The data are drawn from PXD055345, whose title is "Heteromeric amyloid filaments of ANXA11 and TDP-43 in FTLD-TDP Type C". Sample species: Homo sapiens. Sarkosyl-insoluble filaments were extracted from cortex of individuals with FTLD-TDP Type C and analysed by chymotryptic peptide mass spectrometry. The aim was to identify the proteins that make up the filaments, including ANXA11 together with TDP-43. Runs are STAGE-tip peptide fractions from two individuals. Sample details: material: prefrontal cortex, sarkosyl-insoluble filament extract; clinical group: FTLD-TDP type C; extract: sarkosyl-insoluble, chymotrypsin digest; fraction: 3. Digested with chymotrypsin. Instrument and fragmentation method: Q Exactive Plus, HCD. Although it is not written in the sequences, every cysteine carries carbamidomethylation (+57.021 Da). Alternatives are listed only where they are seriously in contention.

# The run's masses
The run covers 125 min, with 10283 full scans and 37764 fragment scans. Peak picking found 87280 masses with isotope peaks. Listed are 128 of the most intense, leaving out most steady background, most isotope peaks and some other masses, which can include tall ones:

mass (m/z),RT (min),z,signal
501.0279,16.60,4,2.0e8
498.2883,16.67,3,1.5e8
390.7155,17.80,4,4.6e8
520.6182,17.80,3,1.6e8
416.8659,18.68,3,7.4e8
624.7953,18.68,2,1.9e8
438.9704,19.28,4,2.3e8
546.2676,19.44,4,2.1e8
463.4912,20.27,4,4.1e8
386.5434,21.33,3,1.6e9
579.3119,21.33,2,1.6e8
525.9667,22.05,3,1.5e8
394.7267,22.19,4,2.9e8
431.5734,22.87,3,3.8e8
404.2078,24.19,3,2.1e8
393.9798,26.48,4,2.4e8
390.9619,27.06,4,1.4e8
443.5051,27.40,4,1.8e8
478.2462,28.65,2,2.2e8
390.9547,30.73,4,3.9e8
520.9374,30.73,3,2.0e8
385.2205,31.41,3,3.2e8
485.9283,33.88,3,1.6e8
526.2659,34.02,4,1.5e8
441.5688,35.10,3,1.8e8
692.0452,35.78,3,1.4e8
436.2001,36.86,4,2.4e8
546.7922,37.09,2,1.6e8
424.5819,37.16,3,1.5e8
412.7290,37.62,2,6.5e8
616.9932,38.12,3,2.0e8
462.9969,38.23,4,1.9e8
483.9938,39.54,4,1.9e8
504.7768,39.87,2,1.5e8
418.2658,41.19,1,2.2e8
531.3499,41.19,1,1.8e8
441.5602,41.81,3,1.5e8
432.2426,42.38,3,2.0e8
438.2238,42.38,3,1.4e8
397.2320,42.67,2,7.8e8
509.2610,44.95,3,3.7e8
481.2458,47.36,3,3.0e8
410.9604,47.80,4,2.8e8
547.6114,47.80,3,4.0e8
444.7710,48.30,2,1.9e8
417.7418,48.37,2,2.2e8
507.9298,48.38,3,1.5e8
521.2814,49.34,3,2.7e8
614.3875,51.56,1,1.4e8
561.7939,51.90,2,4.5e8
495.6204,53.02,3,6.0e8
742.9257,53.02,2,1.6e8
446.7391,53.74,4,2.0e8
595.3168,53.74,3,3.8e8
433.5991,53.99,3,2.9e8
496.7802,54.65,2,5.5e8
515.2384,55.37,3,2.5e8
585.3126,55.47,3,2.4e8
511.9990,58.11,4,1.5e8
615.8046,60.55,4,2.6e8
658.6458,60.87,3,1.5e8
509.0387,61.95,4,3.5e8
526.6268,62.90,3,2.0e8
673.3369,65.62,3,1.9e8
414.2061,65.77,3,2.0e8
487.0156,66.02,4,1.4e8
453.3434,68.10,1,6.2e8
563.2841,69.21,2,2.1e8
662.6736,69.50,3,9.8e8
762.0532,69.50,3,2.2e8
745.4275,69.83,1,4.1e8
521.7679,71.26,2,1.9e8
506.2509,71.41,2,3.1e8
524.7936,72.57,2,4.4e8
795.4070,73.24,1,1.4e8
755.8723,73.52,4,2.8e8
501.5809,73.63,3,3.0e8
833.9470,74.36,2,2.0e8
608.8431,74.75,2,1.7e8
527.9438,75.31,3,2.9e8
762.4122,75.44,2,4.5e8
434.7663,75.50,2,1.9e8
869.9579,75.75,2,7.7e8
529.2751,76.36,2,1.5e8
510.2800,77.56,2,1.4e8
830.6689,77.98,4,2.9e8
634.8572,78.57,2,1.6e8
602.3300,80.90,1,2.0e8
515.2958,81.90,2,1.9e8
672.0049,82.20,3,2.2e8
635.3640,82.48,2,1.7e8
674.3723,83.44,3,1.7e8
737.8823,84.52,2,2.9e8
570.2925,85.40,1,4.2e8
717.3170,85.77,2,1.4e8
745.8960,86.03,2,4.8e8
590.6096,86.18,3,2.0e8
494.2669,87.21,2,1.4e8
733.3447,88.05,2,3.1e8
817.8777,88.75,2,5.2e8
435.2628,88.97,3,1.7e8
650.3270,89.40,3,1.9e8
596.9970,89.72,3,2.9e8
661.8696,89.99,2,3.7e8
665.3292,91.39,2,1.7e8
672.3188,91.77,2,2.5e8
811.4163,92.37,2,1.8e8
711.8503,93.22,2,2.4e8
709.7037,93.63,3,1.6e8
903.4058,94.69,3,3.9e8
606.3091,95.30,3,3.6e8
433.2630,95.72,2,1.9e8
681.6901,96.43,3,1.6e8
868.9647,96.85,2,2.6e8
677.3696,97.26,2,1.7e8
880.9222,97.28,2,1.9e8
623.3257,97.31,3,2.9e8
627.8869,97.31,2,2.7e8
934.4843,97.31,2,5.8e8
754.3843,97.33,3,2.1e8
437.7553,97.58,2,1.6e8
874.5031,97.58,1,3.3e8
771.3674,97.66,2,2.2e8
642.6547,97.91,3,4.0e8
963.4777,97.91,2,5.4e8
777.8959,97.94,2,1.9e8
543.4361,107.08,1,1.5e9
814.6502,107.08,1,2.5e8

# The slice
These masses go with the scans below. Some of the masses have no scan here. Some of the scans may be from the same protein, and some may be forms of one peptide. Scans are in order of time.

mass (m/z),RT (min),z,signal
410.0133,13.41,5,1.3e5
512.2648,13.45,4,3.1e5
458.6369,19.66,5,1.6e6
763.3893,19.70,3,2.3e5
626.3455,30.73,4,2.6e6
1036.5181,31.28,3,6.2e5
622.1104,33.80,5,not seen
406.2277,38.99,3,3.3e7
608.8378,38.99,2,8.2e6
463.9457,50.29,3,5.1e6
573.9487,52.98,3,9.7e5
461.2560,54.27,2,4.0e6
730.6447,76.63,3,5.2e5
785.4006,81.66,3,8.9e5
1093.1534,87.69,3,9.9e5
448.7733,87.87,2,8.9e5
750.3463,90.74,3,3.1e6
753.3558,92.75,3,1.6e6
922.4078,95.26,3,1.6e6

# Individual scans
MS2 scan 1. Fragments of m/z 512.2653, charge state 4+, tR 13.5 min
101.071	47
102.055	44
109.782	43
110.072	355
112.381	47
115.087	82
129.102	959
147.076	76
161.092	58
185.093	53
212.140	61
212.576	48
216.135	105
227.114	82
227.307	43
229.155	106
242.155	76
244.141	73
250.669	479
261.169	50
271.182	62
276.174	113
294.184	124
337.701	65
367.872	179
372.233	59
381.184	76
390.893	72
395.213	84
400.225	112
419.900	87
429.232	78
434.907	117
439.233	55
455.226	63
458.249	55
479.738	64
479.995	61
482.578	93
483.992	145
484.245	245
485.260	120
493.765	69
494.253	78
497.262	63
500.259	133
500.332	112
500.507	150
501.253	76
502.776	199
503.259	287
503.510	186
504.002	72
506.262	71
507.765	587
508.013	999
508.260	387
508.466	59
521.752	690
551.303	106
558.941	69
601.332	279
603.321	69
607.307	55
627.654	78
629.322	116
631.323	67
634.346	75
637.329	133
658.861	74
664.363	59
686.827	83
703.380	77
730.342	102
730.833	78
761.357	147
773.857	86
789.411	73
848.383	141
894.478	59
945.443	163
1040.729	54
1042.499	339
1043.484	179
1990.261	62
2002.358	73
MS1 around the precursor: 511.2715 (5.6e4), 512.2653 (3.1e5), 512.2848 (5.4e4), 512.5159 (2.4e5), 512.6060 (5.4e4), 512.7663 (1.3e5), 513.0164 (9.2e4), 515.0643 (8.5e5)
Likeliest peptide: SRKKSSDSKPPSCSERPL (99%)
From: Rho GTPase-activating protein 26 (ARHGAP26, Q9UNA1)
Explained peaks: Imm-E 102.055 | internal PS 185.093 | internal KS 216.135 | b2-NH3+ 227.114 | y2+ 229.155 | b4-NH3++ 242.155 | b2+ 244.141 | b4++ 250.669 | b5++ 294.184 | b6++ 337.701 | b10+++ 367.872 | b3+ 372.233 | y6++ 381.184 | b7++ 395.213 | b11+++ 400.225 | b12+++ 429.232 | b13+++ 482.578 | b9-H2O++ 493.765 | b4+ 500.332 | b9++ 502.776 | parent-H2O++++ 507.765 | parent-NH3++++ 508.013 | parent-NH3++++ isotope 508.260 | y9++ 521.752 | b10++ 551.303 | y15+++ 558.941 | y5+ 601.332 | y11++ 629.322 | b12-H2O++ 634.346 | y12++ 686.827 | y13++ 730.342 | y6+ 761.357 | y14++ 773.857 | b7+ 789.411 | y7+ 848.383 | y8+ 945.443 | y9+ 1042.499

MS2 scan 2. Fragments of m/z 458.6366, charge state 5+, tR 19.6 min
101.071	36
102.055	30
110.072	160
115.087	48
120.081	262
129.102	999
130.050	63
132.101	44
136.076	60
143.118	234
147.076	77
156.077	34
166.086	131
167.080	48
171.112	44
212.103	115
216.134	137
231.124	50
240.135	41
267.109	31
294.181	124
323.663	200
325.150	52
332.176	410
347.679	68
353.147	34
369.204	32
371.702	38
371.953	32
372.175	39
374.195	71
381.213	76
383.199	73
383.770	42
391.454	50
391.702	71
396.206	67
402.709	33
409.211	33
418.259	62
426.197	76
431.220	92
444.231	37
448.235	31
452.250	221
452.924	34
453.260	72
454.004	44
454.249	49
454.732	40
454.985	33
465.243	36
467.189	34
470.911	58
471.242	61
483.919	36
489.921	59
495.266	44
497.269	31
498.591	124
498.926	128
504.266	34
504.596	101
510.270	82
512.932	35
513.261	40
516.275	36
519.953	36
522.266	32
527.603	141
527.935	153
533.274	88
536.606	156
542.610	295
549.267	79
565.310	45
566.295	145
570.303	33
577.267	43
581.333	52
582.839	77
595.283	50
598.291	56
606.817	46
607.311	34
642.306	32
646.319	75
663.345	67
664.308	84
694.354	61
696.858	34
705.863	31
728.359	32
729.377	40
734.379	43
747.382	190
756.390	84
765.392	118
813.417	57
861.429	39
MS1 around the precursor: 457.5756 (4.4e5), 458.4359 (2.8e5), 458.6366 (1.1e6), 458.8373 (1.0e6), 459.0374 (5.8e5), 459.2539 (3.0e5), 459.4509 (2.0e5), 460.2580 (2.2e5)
Likeliest peptide: GIKHEEAPGHRPTTNPNASKF selected as M+1 (99%)
From: Cysteine and glycine-rich protein 1 (CSRP1, P21291)
Explained peaks: Imm-E 102.055 | Imm-H 110.072 | Imm-F 120.081 | a2+ 143.118 | y1+ 166.086 | b2+ 171.112 | internal NP 212.103 | internal SK 216.134 | internal HE 267.109 | y2+ 294.181 | y6-NH3++ 323.663 | y6++ 332.176 | b6++ 347.679 | b7-H2O++ 374.195 | y3+ 381.213 | b7++ 383.199 | b4-H2O+ 418.259 | y4+ 452.250 | internal HEEA 467.189 | b13+++ 470.911 | b13+++ isotope 471.242 | b14+++ 504.596 | b15+++ 542.610 | y5-NH3+ 549.267 | b5+ 565.310 | y5+ 566.295 | b11++ 606.817 | y6-NH3+ 646.319 | y6+ 663.345 | b6+ 694.354 | b13-H2O++ 696.858 | b13++ 705.863 | b7-H2O+ 747.382 | b14++ 756.390 | b7+ 765.392 | b15++ 813.417

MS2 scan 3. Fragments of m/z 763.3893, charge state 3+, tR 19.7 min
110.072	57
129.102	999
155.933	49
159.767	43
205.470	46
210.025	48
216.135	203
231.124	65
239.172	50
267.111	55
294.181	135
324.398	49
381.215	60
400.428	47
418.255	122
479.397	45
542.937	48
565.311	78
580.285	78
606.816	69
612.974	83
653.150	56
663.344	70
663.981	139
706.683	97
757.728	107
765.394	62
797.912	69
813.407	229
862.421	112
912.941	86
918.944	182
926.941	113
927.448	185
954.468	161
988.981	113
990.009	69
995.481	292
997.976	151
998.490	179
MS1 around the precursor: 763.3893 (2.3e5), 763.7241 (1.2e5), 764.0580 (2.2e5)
Likeliest peptide: GIKHEEAPGHRPTTNPNASKF (99%)
From: Cysteine and glycine-rich protein 1 (CSRP1, P21291)
Explained peaks: Imm-H 110.072 | internal SK 216.135 | internal HE 267.111 | y2+ 294.181 | y3+ 381.215 | b4-H2O+ 418.255 | b5+ 565.311 | b11++ 606.816 | y6+ 663.344 | y19+++ 706.683 | parent-NH3+++ 757.728 | b7+ 765.394 | y15++ 797.912 | b15++ 813.407 | y16++ 862.421 | b17++ 918.944 | y17++ 926.941 | y17++ isotope 927.448 | b18++ 954.468 | b19-H2O++ 988.981 | y18++ 995.481 | b19++ 997.976

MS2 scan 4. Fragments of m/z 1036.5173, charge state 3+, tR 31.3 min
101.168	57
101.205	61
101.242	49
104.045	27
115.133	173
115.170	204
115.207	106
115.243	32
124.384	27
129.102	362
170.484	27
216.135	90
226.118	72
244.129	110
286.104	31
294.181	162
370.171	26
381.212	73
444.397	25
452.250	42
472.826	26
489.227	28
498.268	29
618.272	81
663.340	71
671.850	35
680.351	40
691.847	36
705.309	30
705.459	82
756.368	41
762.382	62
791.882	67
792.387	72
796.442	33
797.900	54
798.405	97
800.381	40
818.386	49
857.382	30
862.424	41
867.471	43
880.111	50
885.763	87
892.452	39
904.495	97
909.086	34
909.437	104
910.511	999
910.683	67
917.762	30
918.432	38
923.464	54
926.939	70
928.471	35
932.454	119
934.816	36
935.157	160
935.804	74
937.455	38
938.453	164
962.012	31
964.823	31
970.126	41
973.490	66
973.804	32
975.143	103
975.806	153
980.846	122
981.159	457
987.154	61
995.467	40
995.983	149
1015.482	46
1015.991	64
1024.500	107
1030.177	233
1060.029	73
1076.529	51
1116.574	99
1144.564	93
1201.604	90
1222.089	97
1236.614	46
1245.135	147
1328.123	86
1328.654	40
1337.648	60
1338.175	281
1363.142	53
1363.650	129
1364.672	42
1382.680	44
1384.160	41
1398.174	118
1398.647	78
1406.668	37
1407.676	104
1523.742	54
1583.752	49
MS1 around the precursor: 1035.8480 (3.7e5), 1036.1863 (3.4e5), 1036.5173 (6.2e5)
Likeliest peptide: STDKGESLGIKHEEAPGHRPTTNPNASKF selected as M+2 (99%)
From: Cysteine and glycine-rich protein 1 (CSRP1, P21291)
Explained peaks: internal APG 226.118 | b3-H2O+ 286.104 | y2+ 294.181 | internal PNAS 370.171 | y3+ 381.212 | y4+ 452.250 | b5+ 489.227 | b6+ 618.272 | y6+ 663.340 | b13++ 691.847 | b7+ 705.309 | b14++ 756.368 | y14++ 762.382 | b15++ 791.882 | b15++ isotope 792.387 | y15++ 797.900 | y15++ isotope 798.405 | b8-H2O+ 800.381 | b8+ 818.386 | b9-H2O+ 857.382 | y16++ 862.424 | y17-NH3++ 918.432 | y17++ 926.939 | b18++ 937.455 | y18++ 995.467 | b19++ 1015.482 | b19++ isotope 1015.991 | parent-NH3+++ 1030.177 | y10+ 1076.529 | b11+ 1116.574 | y21++ 1144.564 | b23++ 1222.089 | b12-NH3+ 1236.614 | y25-H2O++ 1328.654 | y25++ 1337.648 | b26++ 1363.142 | b26++ isotope 1363.650 | b13-H2O+ 1364.672 | b13+ 1382.680 | b27-NH3++ 1398.174 | b27++ 1406.668 | y14+ 1523.742

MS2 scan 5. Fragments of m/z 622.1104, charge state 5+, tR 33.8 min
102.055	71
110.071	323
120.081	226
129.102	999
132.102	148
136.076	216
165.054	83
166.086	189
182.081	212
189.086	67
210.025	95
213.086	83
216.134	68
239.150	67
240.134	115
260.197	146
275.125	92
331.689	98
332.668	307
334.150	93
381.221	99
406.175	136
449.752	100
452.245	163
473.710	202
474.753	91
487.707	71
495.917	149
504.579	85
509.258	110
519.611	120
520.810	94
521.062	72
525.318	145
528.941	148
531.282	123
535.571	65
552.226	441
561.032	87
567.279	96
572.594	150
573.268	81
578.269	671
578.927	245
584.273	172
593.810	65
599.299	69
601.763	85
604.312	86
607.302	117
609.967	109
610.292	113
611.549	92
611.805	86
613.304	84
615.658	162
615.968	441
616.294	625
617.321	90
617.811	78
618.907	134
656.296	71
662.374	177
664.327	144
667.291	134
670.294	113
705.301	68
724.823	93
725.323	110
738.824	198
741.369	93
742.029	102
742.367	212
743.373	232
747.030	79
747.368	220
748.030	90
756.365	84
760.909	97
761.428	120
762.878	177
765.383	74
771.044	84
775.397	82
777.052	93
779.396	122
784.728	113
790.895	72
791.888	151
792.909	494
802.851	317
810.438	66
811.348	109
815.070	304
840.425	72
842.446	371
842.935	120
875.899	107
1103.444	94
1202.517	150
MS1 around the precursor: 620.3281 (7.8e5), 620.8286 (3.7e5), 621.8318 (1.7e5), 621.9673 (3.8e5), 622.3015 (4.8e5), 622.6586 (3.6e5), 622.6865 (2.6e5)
Likeliest peptide: STDKGESLGIKHEEAPGHRPTTNPN(+0.98)ASKF (90%)
From: Cysteine and glycine-rich protein 1 (CSRP1, P21291)
Explained peaks: Imm-E 102.055 | Imm-H 110.071 | Imm-F 120.081 | y1+ 166.086 | b2+ 189.086 | y6++ 332.668 | y4+ 452.245 | b14+++ 504.579 | y5+ 567.279 | y11++ 617.321 | y6+ 664.327 | b7+ 705.301 | b21+++ 743.373 | b14-H2O++ 747.368 | b14++ 756.365 | y14++ 762.878 | b22+++ 777.052 | b15++ 791.888 | b23+++ 815.070 | b16++ 840.425

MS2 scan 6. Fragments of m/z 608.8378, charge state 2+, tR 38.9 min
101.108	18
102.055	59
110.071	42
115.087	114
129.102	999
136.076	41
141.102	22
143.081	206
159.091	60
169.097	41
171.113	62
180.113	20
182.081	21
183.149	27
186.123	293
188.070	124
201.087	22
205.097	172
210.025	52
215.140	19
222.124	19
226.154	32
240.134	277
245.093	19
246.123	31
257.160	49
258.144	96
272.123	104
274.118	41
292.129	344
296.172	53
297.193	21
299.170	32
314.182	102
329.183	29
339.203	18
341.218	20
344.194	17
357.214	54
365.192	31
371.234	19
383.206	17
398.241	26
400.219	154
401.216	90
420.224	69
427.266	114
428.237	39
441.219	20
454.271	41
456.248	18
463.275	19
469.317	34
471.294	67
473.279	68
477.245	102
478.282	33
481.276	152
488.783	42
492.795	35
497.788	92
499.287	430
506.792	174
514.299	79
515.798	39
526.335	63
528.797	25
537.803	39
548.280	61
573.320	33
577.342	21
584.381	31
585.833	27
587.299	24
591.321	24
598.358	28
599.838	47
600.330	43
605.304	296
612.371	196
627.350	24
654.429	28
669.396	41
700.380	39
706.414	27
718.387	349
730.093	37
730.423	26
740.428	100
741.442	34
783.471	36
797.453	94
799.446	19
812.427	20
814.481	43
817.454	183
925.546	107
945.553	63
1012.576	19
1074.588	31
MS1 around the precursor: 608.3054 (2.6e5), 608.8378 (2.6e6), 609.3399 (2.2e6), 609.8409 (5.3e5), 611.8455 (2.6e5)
Likeliest peptide: AAEKVIGAGKSW (99%)
From: Cysteine and glycine-rich protein 1 (CSRP1, P21291)
Explained peaks: Imm-K 101.108 | Imm-E 102.055 | a2+ 115.087 | b2+ 143.081 | Imm-W 159.091 | internal IG 171.113 | internal GK 186.123 | internal AE 201.087 | y1+ 205.097 | internal EK-H2O 240.134 | internal AGK 257.160 | internal EK 258.144 | b3+ 272.123 | y2-H2O+ 274.118 | y2+ 292.129 | internal IGAG 299.170 | internal GAGK 314.182 | internal AEK 329.183 | internal EKV-H2O 339.203 | internal VIGA 341.218 | internal AGKS 344.194 | internal EKV 357.214 | b4+ 400.219 | y3+ 420.224 | b10-H2O++ 454.271 | b10++ 463.275 | a5+ 471.294 | y9++ 473.279 | y4+ 477.245 | b5-H2O+ 481.276 | b11-H2O++ 497.788 | b5+ 499.287 | b11++ 506.792 | y10-H2O++ 528.797 | y10++ 537.803 | y5+ 548.280 | y11++ 573.320 | y6-H2O+ 587.299 | parent-H2O++ 599.838 | parent-NH3++ 600.330 | y6+ 605.304 | b6+ 612.371 | b7+ 669.396 | y7-H2O+ 700.380 | y7+ 718.387 | b8+ 740.428 | b9+ 797.453 | y8-H2O+ 799.446 | y8+ 817.454 | b10+ 925.546 | y9+ 945.553 | b11+ 1012.576 | y10+ 1074.588

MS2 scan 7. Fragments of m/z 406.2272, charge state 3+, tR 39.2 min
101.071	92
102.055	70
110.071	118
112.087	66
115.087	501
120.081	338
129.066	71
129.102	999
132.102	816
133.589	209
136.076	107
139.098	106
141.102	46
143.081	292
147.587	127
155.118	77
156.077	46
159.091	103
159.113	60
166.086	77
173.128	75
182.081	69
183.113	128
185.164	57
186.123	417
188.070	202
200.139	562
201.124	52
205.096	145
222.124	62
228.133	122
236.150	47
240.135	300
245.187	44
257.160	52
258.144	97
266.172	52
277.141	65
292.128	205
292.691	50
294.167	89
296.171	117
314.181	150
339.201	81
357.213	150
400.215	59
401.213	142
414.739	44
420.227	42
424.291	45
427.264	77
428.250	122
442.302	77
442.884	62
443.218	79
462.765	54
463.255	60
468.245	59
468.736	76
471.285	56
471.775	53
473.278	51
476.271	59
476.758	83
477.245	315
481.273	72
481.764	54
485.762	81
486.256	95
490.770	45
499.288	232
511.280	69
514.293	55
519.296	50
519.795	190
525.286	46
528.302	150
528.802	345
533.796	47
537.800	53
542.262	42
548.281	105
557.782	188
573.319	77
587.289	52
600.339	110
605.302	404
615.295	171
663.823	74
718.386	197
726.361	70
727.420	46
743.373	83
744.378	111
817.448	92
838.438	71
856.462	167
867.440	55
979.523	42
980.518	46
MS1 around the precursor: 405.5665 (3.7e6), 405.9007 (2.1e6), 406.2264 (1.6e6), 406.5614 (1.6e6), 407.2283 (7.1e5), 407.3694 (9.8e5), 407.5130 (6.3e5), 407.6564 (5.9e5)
The same neutral mass as scan 6, at another charge and at about the same time. Recurring here: that scan's y4+, y5+, y6+, y7+, y8+, y9++, y10++ and y11++.
Likeliest peptide: AAEKVIGAGKSW (99%)
From: Cysteine and glycine-rich protein 1 (CSRP1, P21291)
Explained peaks: Imm-E 102.055 | a2+ 115.087 | b2+ 143.081 | Imm-W 159.091 | y1+ 205.096 | internal AGK 257.160 | y2+ 292.128 | internal GAGK 314.181 | internal EKV-H2O 339.201 | internal EKV 357.213 | b4+ 400.215 | y3+ 420.227 | internal AEKV 428.250 | y9++ 473.278 | y4+ 477.245 | b5-H2O+ 481.273 | b5+ 499.288 | y10++ 537.800 | y5+ 548.281 | y11++ 573.319 | y6-H2O+ 587.289 | y6+ 605.302 | y7+ 718.386 | y8+ 817.448

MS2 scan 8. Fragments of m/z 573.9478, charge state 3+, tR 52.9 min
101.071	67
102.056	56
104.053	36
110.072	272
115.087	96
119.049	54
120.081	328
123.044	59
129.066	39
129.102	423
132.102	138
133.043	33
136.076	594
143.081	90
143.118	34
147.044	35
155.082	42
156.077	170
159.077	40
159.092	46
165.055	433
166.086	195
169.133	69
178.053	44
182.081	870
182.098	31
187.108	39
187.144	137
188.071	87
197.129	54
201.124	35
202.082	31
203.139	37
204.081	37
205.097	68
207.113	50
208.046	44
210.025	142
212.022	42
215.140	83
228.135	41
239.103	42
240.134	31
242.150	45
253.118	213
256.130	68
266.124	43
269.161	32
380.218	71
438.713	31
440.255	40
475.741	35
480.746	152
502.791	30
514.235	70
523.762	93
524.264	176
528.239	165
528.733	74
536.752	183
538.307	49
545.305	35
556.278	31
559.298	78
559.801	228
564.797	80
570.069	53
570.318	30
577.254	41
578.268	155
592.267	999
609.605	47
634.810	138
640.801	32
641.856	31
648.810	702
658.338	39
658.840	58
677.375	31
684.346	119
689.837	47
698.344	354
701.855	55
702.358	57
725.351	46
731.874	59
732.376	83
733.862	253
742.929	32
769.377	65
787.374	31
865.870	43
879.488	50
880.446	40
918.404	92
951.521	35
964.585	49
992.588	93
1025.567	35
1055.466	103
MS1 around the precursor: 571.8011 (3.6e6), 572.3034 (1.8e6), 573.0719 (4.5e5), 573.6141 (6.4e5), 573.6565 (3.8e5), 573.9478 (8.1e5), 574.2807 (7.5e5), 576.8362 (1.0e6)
Likeliest peptide: ASRTNEQMHQLVAAY selected as M+1 (99%)
From: Annexin A6 (ANXA6, P08133)
Explained peaks: Imm-Q 101.071 | Imm-E 102.056 | Imm-M 104.053 | Imm-H 110.072 | internal AA-CO 115.087 | Imm-Y 136.076 | internal AA 143.081 | b2+ 159.077 | y1+ 182.081 | internal QL 242.150 | y2+ 253.118 | internal HQ 266.124 | b9++ 528.239 | b10++ 592.267 | b11++ 648.810 | b12-NH3++ 689.837 | b12++ 698.344 | b13-NH3++ 725.351 | b13++ 733.862 | b14++ 769.377 | b7+ 787.374 | b8+ 918.404 | b9+ 1055.466

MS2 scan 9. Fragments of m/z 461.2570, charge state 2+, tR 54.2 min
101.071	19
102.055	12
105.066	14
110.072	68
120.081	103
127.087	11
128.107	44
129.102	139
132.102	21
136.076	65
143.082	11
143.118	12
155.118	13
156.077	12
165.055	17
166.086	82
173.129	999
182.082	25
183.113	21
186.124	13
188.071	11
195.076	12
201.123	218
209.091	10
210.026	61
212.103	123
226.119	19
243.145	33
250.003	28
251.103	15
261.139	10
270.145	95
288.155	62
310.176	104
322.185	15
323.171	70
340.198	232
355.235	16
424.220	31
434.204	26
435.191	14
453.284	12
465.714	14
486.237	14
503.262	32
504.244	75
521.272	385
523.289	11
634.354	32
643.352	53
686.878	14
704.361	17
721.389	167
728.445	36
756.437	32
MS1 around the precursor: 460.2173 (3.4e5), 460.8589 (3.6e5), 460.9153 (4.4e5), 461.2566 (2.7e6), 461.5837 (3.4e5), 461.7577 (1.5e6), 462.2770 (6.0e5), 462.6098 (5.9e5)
Likeliest peptide: SISLPNKY (99%)
From: Very-long-chain (3R)-3-hydroxyacyl-CoA dehydratase 2 (HACD2, Q6Y1H2)
Explained peaks: Imm-Y 136.076 | a2+ 173.129 | y1+ 182.082 | b2-H2O+ 183.113 | b2+ 201.123 | internal PN 212.103 | internal NK 243.145 | y4++ 261.139 | b3-H2O+ 270.145 | b3+ 288.155 | y2+ 310.176 | internal PNK 340.198 | y3+ 424.220 | internal LPNK 453.284 | y4-H2O+ 503.262 | y4-NH3+ 504.244 | y4+ 521.272 | y5+ 634.354 | y6-NH3+ 704.361 | y6+ 721.389

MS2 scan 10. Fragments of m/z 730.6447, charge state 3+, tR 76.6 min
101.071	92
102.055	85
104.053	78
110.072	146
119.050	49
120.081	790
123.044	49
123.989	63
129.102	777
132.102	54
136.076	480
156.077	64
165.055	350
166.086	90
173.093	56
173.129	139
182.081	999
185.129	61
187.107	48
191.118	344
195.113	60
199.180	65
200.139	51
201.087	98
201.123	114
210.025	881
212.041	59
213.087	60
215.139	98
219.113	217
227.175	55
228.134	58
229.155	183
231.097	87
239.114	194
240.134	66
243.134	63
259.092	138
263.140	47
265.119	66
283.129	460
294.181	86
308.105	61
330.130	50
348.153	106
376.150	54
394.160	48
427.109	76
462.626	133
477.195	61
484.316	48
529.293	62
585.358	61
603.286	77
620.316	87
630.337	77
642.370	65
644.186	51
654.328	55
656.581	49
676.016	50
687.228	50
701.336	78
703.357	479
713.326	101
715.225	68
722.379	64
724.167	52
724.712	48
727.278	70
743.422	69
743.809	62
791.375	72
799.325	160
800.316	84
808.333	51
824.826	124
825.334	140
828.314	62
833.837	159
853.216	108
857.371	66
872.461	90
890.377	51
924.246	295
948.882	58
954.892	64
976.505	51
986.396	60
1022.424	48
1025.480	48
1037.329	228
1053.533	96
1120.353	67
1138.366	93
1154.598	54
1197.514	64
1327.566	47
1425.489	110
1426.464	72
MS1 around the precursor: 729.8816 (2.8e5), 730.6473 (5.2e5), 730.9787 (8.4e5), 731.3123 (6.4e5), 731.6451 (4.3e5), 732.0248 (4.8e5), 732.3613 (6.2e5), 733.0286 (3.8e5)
Likeliest peptide: FAEEVQCEGN(+0.98)SFHKSCFL (90%)
From: Cysteine and glycine-rich protein 1 (CSRP1, P21291)
Explained peaks: Imm-Q 101.071 | Imm-E 102.055 | Imm-H 110.072 | Imm-F 120.081 | y1+ 132.102 | a2+ 191.118 | b2+ 219.113 | b3+ 348.153 | b4+ 477.195 | y5+ 654.328 | y12++ 743.809 | y6+ 791.375 | y13-NH3++ 799.325 | y14++ 857.371 | y16++ 986.396 | y8+ 1025.480 | y10+ 1197.514

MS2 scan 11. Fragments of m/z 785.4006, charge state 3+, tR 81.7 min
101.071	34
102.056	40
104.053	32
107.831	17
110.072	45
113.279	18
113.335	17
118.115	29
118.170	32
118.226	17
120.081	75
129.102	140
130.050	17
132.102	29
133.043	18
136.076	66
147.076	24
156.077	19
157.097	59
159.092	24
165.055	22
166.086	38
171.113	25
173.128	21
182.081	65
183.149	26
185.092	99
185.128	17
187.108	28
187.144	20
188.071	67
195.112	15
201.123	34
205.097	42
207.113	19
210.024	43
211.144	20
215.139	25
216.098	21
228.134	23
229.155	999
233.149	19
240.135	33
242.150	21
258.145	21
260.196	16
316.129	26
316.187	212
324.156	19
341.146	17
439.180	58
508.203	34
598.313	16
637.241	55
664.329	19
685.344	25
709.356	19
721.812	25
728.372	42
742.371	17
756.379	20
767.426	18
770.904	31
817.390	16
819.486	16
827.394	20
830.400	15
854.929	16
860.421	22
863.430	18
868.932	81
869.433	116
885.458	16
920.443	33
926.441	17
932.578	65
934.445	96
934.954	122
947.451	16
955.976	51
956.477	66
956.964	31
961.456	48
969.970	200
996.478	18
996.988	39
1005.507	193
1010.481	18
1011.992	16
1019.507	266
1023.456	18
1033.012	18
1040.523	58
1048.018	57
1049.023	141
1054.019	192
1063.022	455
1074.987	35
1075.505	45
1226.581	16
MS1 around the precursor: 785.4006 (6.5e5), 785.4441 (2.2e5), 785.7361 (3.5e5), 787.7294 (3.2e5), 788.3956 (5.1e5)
Likeliest peptide: GVRLGQEEVEEERGPAMAVSPL selected as M+1 (90%)
From: Peroxisomal leader peptide-processing protease (TYSND1, Q2T9J0)
Explained peaks: Imm-Q 101.071 | Imm-E 102.056 | Imm-M 104.053 | a2+ 129.102 | y1+ 132.102 | b2+ 157.097 | internal LG 171.113 | internal SP 185.092 | internal VS 187.108 | y2-H2O+ 211.144 | y2+ 229.155 | b5-H2O++ 233.149 | internal AVS-H2O 240.135 | internal AVS 258.145 | y3+ 316.187 | b13++ 756.379 | b16-NH3++ 860.421 | b16++ 868.932 | b16++ isotope 869.433 | b17++ 934.445 | b17++ isotope 934.954 | b18-NH3++ 961.456 | b18++ 969.970 | y19-H2O++ 1011.992 | b19++ 1019.507 | b20-H2O++ 1054.019 | b20++ 1063.022

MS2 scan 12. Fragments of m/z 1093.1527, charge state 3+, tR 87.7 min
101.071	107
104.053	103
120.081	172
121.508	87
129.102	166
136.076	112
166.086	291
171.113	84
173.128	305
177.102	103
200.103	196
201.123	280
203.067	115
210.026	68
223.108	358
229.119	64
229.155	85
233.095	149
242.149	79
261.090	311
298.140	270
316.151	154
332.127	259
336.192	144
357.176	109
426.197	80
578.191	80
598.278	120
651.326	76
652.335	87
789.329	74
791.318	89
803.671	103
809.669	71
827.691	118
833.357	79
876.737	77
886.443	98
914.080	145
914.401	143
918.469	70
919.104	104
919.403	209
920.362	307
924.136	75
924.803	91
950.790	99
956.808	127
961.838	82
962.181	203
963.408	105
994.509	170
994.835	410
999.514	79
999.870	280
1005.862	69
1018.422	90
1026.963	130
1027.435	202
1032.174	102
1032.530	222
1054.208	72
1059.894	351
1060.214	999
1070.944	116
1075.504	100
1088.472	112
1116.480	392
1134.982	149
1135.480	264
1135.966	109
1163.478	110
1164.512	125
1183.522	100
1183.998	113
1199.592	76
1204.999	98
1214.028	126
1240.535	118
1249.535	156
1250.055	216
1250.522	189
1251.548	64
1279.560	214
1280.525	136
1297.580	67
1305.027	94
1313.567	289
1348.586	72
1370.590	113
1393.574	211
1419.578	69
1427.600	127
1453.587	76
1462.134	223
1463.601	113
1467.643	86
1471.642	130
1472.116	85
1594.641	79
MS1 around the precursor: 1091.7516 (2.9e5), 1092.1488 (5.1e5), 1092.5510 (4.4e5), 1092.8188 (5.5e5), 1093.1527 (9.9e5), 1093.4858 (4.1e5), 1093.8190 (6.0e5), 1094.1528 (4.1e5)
Likeliest peptide: MEAMDGREPVYNSNKDSQSEGTAQLDSIGF selected as M+1 (99%)
From: Rho GTPase-activating protein 26 (ARHGAP26, Q9UNA1)
Explained peaks: Imm-Q 101.071 | Imm-M 104.053 | Imm-F 120.081 | Imm-Y 136.076 | y1+ 166.086 | y2+ 223.108 | a2+ 233.095 | b2+ 261.090 | internal LDS-H2O 298.140 | internal LDS 316.151 | b3+ 332.127 | y3+ 336.192 | internal QLD 357.176 | b5+ 578.191 | y6+ 651.326 | b14-NH3++ 789.329 | b7+ 791.318 | b16++ 919.403 | b8+ 920.362 | b18-NH3++ 1018.422 | b10+ 1116.480 | b20++ 1134.982 | b20++ isotope 1135.480 | b21++ 1163.478 | b22-H2O++ 1204.999 | b22++ 1214.028 | b23-H2O++ 1240.535 | b23++ 1249.535 | a11+ 1251.548 | b11+ 1279.560 | b24-NH3++ 1305.027 | b24++ 1313.567 | b12+ 1393.574 | b26++ 1427.600 | b27-H2O++ 1462.134 | b13-NH3+ 1463.601 | b14+ 1594.641

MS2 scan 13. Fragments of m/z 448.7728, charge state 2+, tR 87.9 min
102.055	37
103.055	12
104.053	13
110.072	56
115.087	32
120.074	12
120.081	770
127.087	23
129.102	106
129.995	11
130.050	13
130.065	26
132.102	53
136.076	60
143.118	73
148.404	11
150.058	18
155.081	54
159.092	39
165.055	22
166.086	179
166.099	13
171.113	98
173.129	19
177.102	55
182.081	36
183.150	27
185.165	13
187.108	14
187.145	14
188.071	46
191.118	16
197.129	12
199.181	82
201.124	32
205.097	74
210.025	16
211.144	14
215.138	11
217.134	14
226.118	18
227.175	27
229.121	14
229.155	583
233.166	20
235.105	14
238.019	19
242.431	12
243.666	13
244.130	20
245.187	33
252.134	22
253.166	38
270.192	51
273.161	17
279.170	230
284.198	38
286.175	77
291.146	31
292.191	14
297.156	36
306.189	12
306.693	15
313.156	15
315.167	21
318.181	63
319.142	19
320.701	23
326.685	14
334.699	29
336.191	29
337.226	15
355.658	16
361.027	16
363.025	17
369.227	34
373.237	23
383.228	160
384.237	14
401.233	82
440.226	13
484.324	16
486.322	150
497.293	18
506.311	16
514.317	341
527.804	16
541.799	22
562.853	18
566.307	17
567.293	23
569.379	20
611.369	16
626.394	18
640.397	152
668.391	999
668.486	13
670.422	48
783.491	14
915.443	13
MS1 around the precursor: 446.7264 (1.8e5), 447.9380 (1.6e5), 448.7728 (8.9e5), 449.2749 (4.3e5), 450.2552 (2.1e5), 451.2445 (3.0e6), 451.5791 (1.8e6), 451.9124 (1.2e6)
Likeliest peptide: LRMLPGPL (99%)
From: Rho GTPase-activating protein 26 (ARHGAP26, Q9UNA1)
Explained peaks: Imm-M 104.053 | internal PG-CO 127.087 | y1+ 132.102 | internal PG 155.081 | y2-H2O+ 211.144 | y2+ 229.155 | internal PGP 252.134 | b2-NH3+ 253.166 | b2+ 270.192 | y3+ 286.175 | b5++ 306.189 | b6++ 334.699 | a3+ 373.237 | y4+ 383.228 | b3+ 401.233 | a4+ 486.322 | b4-NH3+ 497.293 | b4+ 514.317 | b5+ 611.369 | a6+ 640.397 | b6+ 668.391

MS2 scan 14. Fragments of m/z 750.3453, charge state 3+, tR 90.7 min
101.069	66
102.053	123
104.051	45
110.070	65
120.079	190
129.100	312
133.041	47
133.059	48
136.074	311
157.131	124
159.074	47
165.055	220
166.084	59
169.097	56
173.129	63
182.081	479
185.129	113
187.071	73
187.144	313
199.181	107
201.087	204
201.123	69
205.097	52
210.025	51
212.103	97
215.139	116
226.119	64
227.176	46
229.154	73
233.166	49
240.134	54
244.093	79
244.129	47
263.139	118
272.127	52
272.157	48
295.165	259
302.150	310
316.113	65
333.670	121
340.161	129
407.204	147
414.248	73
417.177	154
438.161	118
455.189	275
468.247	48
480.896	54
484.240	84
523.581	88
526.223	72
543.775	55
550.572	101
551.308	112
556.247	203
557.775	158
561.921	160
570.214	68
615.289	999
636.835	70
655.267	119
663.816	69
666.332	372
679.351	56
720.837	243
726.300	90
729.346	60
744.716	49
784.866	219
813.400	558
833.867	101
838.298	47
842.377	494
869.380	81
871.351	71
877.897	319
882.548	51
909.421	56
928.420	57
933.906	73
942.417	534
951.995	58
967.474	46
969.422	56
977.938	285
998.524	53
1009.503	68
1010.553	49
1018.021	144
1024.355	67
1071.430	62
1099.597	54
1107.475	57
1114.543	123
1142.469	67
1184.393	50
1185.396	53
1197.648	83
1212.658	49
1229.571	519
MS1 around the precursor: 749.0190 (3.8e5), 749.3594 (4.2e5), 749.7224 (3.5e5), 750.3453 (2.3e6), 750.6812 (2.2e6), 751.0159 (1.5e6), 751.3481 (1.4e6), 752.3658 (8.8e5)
Likeliest peptide: RGSIHDFPGFDPNQDAEALY (99%)
From: Annexin A6 (ANXA6, P08133)
Explained peaks: Imm-Q 101.069 | Imm-E 102.053 | Imm-H 110.070 | Imm-F 120.079 | Imm-Y 136.074 | internal SI-CO 173.129 | y1+ 182.081 | internal AL 185.129 | internal DA 187.071 | internal AE 201.087 | internal SI 201.123 | internal GF 205.097 | internal PN 212.103 | internal QD 244.093 | internal AEA 272.127 | y2+ 295.165 | internal FPG 302.150 | internal DAE 316.113 | b6++ 333.670 | internal PNQ 340.161 | b7++ 407.204 | b4+ 414.248 | internal DFPG 417.177 | internal DPNQ 455.189 | b9++ 484.240 | internal PNQDA 526.223 | b5+ 551.308 | b10++ 557.775 | b11++ 615.289 | internal PNQDAE 655.267 | b12++ 663.816 | b6+ 666.332 | b13++ 720.837 | b14++ 784.866 | b7+ 813.400 | b15-NH3++ 833.867 | b15++ 842.377 | b16-NH3++ 869.380 | b16++ 877.897 | b17-NH3++ 933.906 | b17++ 942.417 | b9+ 967.474 | b18-NH3++ 969.422 | b18++ 977.938 | b10+ 1114.543 | b11+ 1229.571

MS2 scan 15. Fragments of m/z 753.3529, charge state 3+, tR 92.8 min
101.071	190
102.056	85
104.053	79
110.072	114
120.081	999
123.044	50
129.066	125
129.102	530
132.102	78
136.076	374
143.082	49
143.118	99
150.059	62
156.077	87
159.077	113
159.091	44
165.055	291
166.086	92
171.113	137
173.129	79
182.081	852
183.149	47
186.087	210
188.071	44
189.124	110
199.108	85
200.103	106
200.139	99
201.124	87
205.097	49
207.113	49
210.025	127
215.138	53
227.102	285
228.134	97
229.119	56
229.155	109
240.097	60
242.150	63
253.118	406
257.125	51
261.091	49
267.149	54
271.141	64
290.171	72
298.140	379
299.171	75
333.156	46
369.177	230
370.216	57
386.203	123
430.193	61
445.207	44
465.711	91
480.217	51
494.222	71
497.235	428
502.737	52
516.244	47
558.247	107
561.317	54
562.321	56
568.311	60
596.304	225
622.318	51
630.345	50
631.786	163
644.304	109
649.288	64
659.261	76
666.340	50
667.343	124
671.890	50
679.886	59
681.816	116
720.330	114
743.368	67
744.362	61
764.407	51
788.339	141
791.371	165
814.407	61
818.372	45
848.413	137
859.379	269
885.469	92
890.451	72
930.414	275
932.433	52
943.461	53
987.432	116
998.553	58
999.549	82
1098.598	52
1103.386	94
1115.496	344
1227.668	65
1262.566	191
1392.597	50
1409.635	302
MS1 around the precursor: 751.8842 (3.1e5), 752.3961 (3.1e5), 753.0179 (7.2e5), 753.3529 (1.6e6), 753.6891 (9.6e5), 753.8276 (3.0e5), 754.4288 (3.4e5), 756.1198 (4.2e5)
Likeliest peptide: KLSGGDDDAAGQFFPEAAQVAY selected as M+1 (90%)
From: Annexin A6 (ANXA6, P08133)
Explained peaks: Imm-Q 101.071 | Imm-E 102.056 | Imm-F 120.081 | Imm-Y 136.076 | y1+ 182.081 | internal AAG 200.103 | y2+ 253.118 | internal AGQ 257.125 | internal AAQ 271.141 | internal PEA 298.140 | internal AQV 299.171 | internal GQF 333.156 | internal PEAA 369.177 | b9++ 430.193 | internal FPEA 445.207 | b10++ 465.711 | b11++ 494.222 | internal PEAAQ 497.235 | b12++ 558.247 | internal PEAAQV 596.304 | y6+ 622.318 | b13++ 631.786 | b8+ 788.339 | b16++ 818.372 | y8+ 848.413 | b9+ 859.379 | b10+ 930.414 | b11+ 987.432 | b12+ 1115.496 | b13+ 1262.566 | b14-NH3+ 1392.597 | b14+ 1409.635

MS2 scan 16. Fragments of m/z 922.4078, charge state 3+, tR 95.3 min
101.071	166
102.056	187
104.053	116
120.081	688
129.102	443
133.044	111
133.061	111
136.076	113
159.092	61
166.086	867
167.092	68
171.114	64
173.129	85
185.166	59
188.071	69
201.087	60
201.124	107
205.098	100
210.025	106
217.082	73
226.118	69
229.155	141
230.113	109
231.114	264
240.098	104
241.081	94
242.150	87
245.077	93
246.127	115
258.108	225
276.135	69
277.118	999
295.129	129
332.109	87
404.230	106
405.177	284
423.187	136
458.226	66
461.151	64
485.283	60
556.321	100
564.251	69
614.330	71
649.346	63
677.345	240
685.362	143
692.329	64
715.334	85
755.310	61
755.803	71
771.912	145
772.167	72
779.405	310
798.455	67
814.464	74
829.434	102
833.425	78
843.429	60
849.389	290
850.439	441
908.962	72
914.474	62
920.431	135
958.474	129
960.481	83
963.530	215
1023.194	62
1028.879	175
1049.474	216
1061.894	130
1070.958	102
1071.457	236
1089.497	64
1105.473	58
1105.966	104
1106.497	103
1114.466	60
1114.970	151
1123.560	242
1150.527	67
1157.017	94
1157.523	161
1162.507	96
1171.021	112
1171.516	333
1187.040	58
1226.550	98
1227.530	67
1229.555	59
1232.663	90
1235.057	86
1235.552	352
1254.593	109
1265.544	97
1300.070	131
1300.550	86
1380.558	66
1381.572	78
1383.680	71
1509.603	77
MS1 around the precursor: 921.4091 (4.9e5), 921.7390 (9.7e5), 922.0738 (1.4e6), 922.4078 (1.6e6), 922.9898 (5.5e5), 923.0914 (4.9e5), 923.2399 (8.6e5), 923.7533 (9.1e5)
Likeliest peptide: KFQCIGDAETDDEMCIARSLQEF selected as M+2 (99%)
From: Rho GTPase-activating protein 26 (ARHGAP26, Q9UNA1)
Explained peaks: Imm-Q 101.071 | Imm-E 102.056 | Imm-M 104.053 | Imm-F 120.081 | Imm-C(cam) 133.044 | y1+ 166.086 | y1+ isotope 167.092 | internal IG 171.114 | internal SL-CO 173.129 | internal AE 201.087 | internal SL 201.124 | internal TD 217.082 | internal QE-CO 230.113 | internal QE-H2O 240.098 | internal LQ 242.150 | internal DE 245.077 | internal QE 258.108 | internal FQ 276.135 | y2-H2O+ 277.118 | y2+ 295.129 | internal TDD 332.109 | b3+ 404.230 | y3-H2O+ 405.177 | y3+ 423.187 | internal SLQE 458.226 | internal ETDD 461.151 | internal RSLQ 485.283 | b4+ 564.251 | a5+ 649.346 | b5+ 677.345 | y11++ 692.329 | b13++ 755.310 | y6+ 779.405 | y7-NH3+ 833.425 | b7+ 849.389 | y7+ 850.439 | b8+ 920.431 | y8+ 963.530 | b9+ 1049.474 | b18++ 1070.958 | b18++ isotope 1071.457 | b19-H2O++ 1105.473 | b19-NH3++ 1105.966 | b19++ 1114.466 | b19++ isotope 1114.970 | y9+ 1123.560 | b10+ 1150.527 | b20-NH3++ 1162.507 | b20++ 1171.021 | b20++ isotope 1171.516 | b21-NH3++ 1226.550 | b21++ 1235.057 | b21++ isotope 1235.552 | y10+ 1254.593 | b11+ 1265.544 | b12+ 1380.558 | b12+ isotope 1381.572 | b13+ 1509.603

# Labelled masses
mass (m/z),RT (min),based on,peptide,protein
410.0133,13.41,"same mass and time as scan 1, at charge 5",SRKKSSDSKPPSCSERPL,ARHGAP26
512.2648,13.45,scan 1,SRKKSSDSKPPSCSERPL,ARHGAP26
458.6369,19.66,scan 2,GIKHEEAPGHRPTTNPNASKF selected as M+1,CSRP1
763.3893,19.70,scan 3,GIKHEEAPGHRPTTNPNASKF,CSRP1
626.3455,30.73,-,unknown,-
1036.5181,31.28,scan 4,STDKGESLGIKHEEAPGHRPTTNPNASKF selected as M+2,CSRP1
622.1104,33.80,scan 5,STDKGESLGIKHEEAPGHRPTTNPN(+0.98)ASKF,CSRP1
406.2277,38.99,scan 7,AAEKVIGAGKSW,CSRP1
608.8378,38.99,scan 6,AAEKVIGAGKSW,CSRP1
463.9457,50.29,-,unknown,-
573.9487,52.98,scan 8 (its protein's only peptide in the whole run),ASRTNEQMHQLVAAY selected as M+1,ANXA6 (rests on one peptide)
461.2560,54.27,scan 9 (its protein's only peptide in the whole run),SISLPNKY,HACD2 (rests on one peptide)
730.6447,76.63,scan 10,FAEEVQCEGN(+0.98)SFHKSCFL,CSRP1
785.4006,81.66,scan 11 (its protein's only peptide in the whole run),GVRLGQEEVEEERGPAMAVSPL selected as M+1,TYSND1 (rests on one peptide)
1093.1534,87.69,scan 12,MEAMDGREPVYNSNKDSQSEGTAQLDSIGF selected as M+1,ARHGAP26
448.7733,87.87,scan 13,LRMLPGPL,ARHGAP26
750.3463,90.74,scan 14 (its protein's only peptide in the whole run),RGSIHDFPGFDPNQDAEALY,ANXA6 (rests on one peptide)
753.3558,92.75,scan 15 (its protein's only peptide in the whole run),KLSGGDDDAAGQFFPEAAQVAY selected as M+1,ANXA6 (rests on one peptide)
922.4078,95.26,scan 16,KFQCIGDAETDDEMCIARSLQEF selected as M+2,ARHGAP26

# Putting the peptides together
- Scans 1, 12, 13 and 16: 4 peptides of Rho GTPase-activating protein 26 (ARHGAP26, Q9UNA1). These scans cover residues 68-90, 361-390, 457-464 and 584-601 of its 814 residues.
- Scans 2, 3, 4, 5, 6, 7 and 10: 4 peptides of Cysteine and glycine-rich protein 1 (CSRP1, P21291). These scans cover residues 19-36, 81-109 and 128-139 of its 193 residues.
- Scans 8, 14 and 15: 3 peptides of Annexin A6 (ANXA6, P08133). These scans cover residues 11-30, 120-134 and 319-340 of its 673 residues.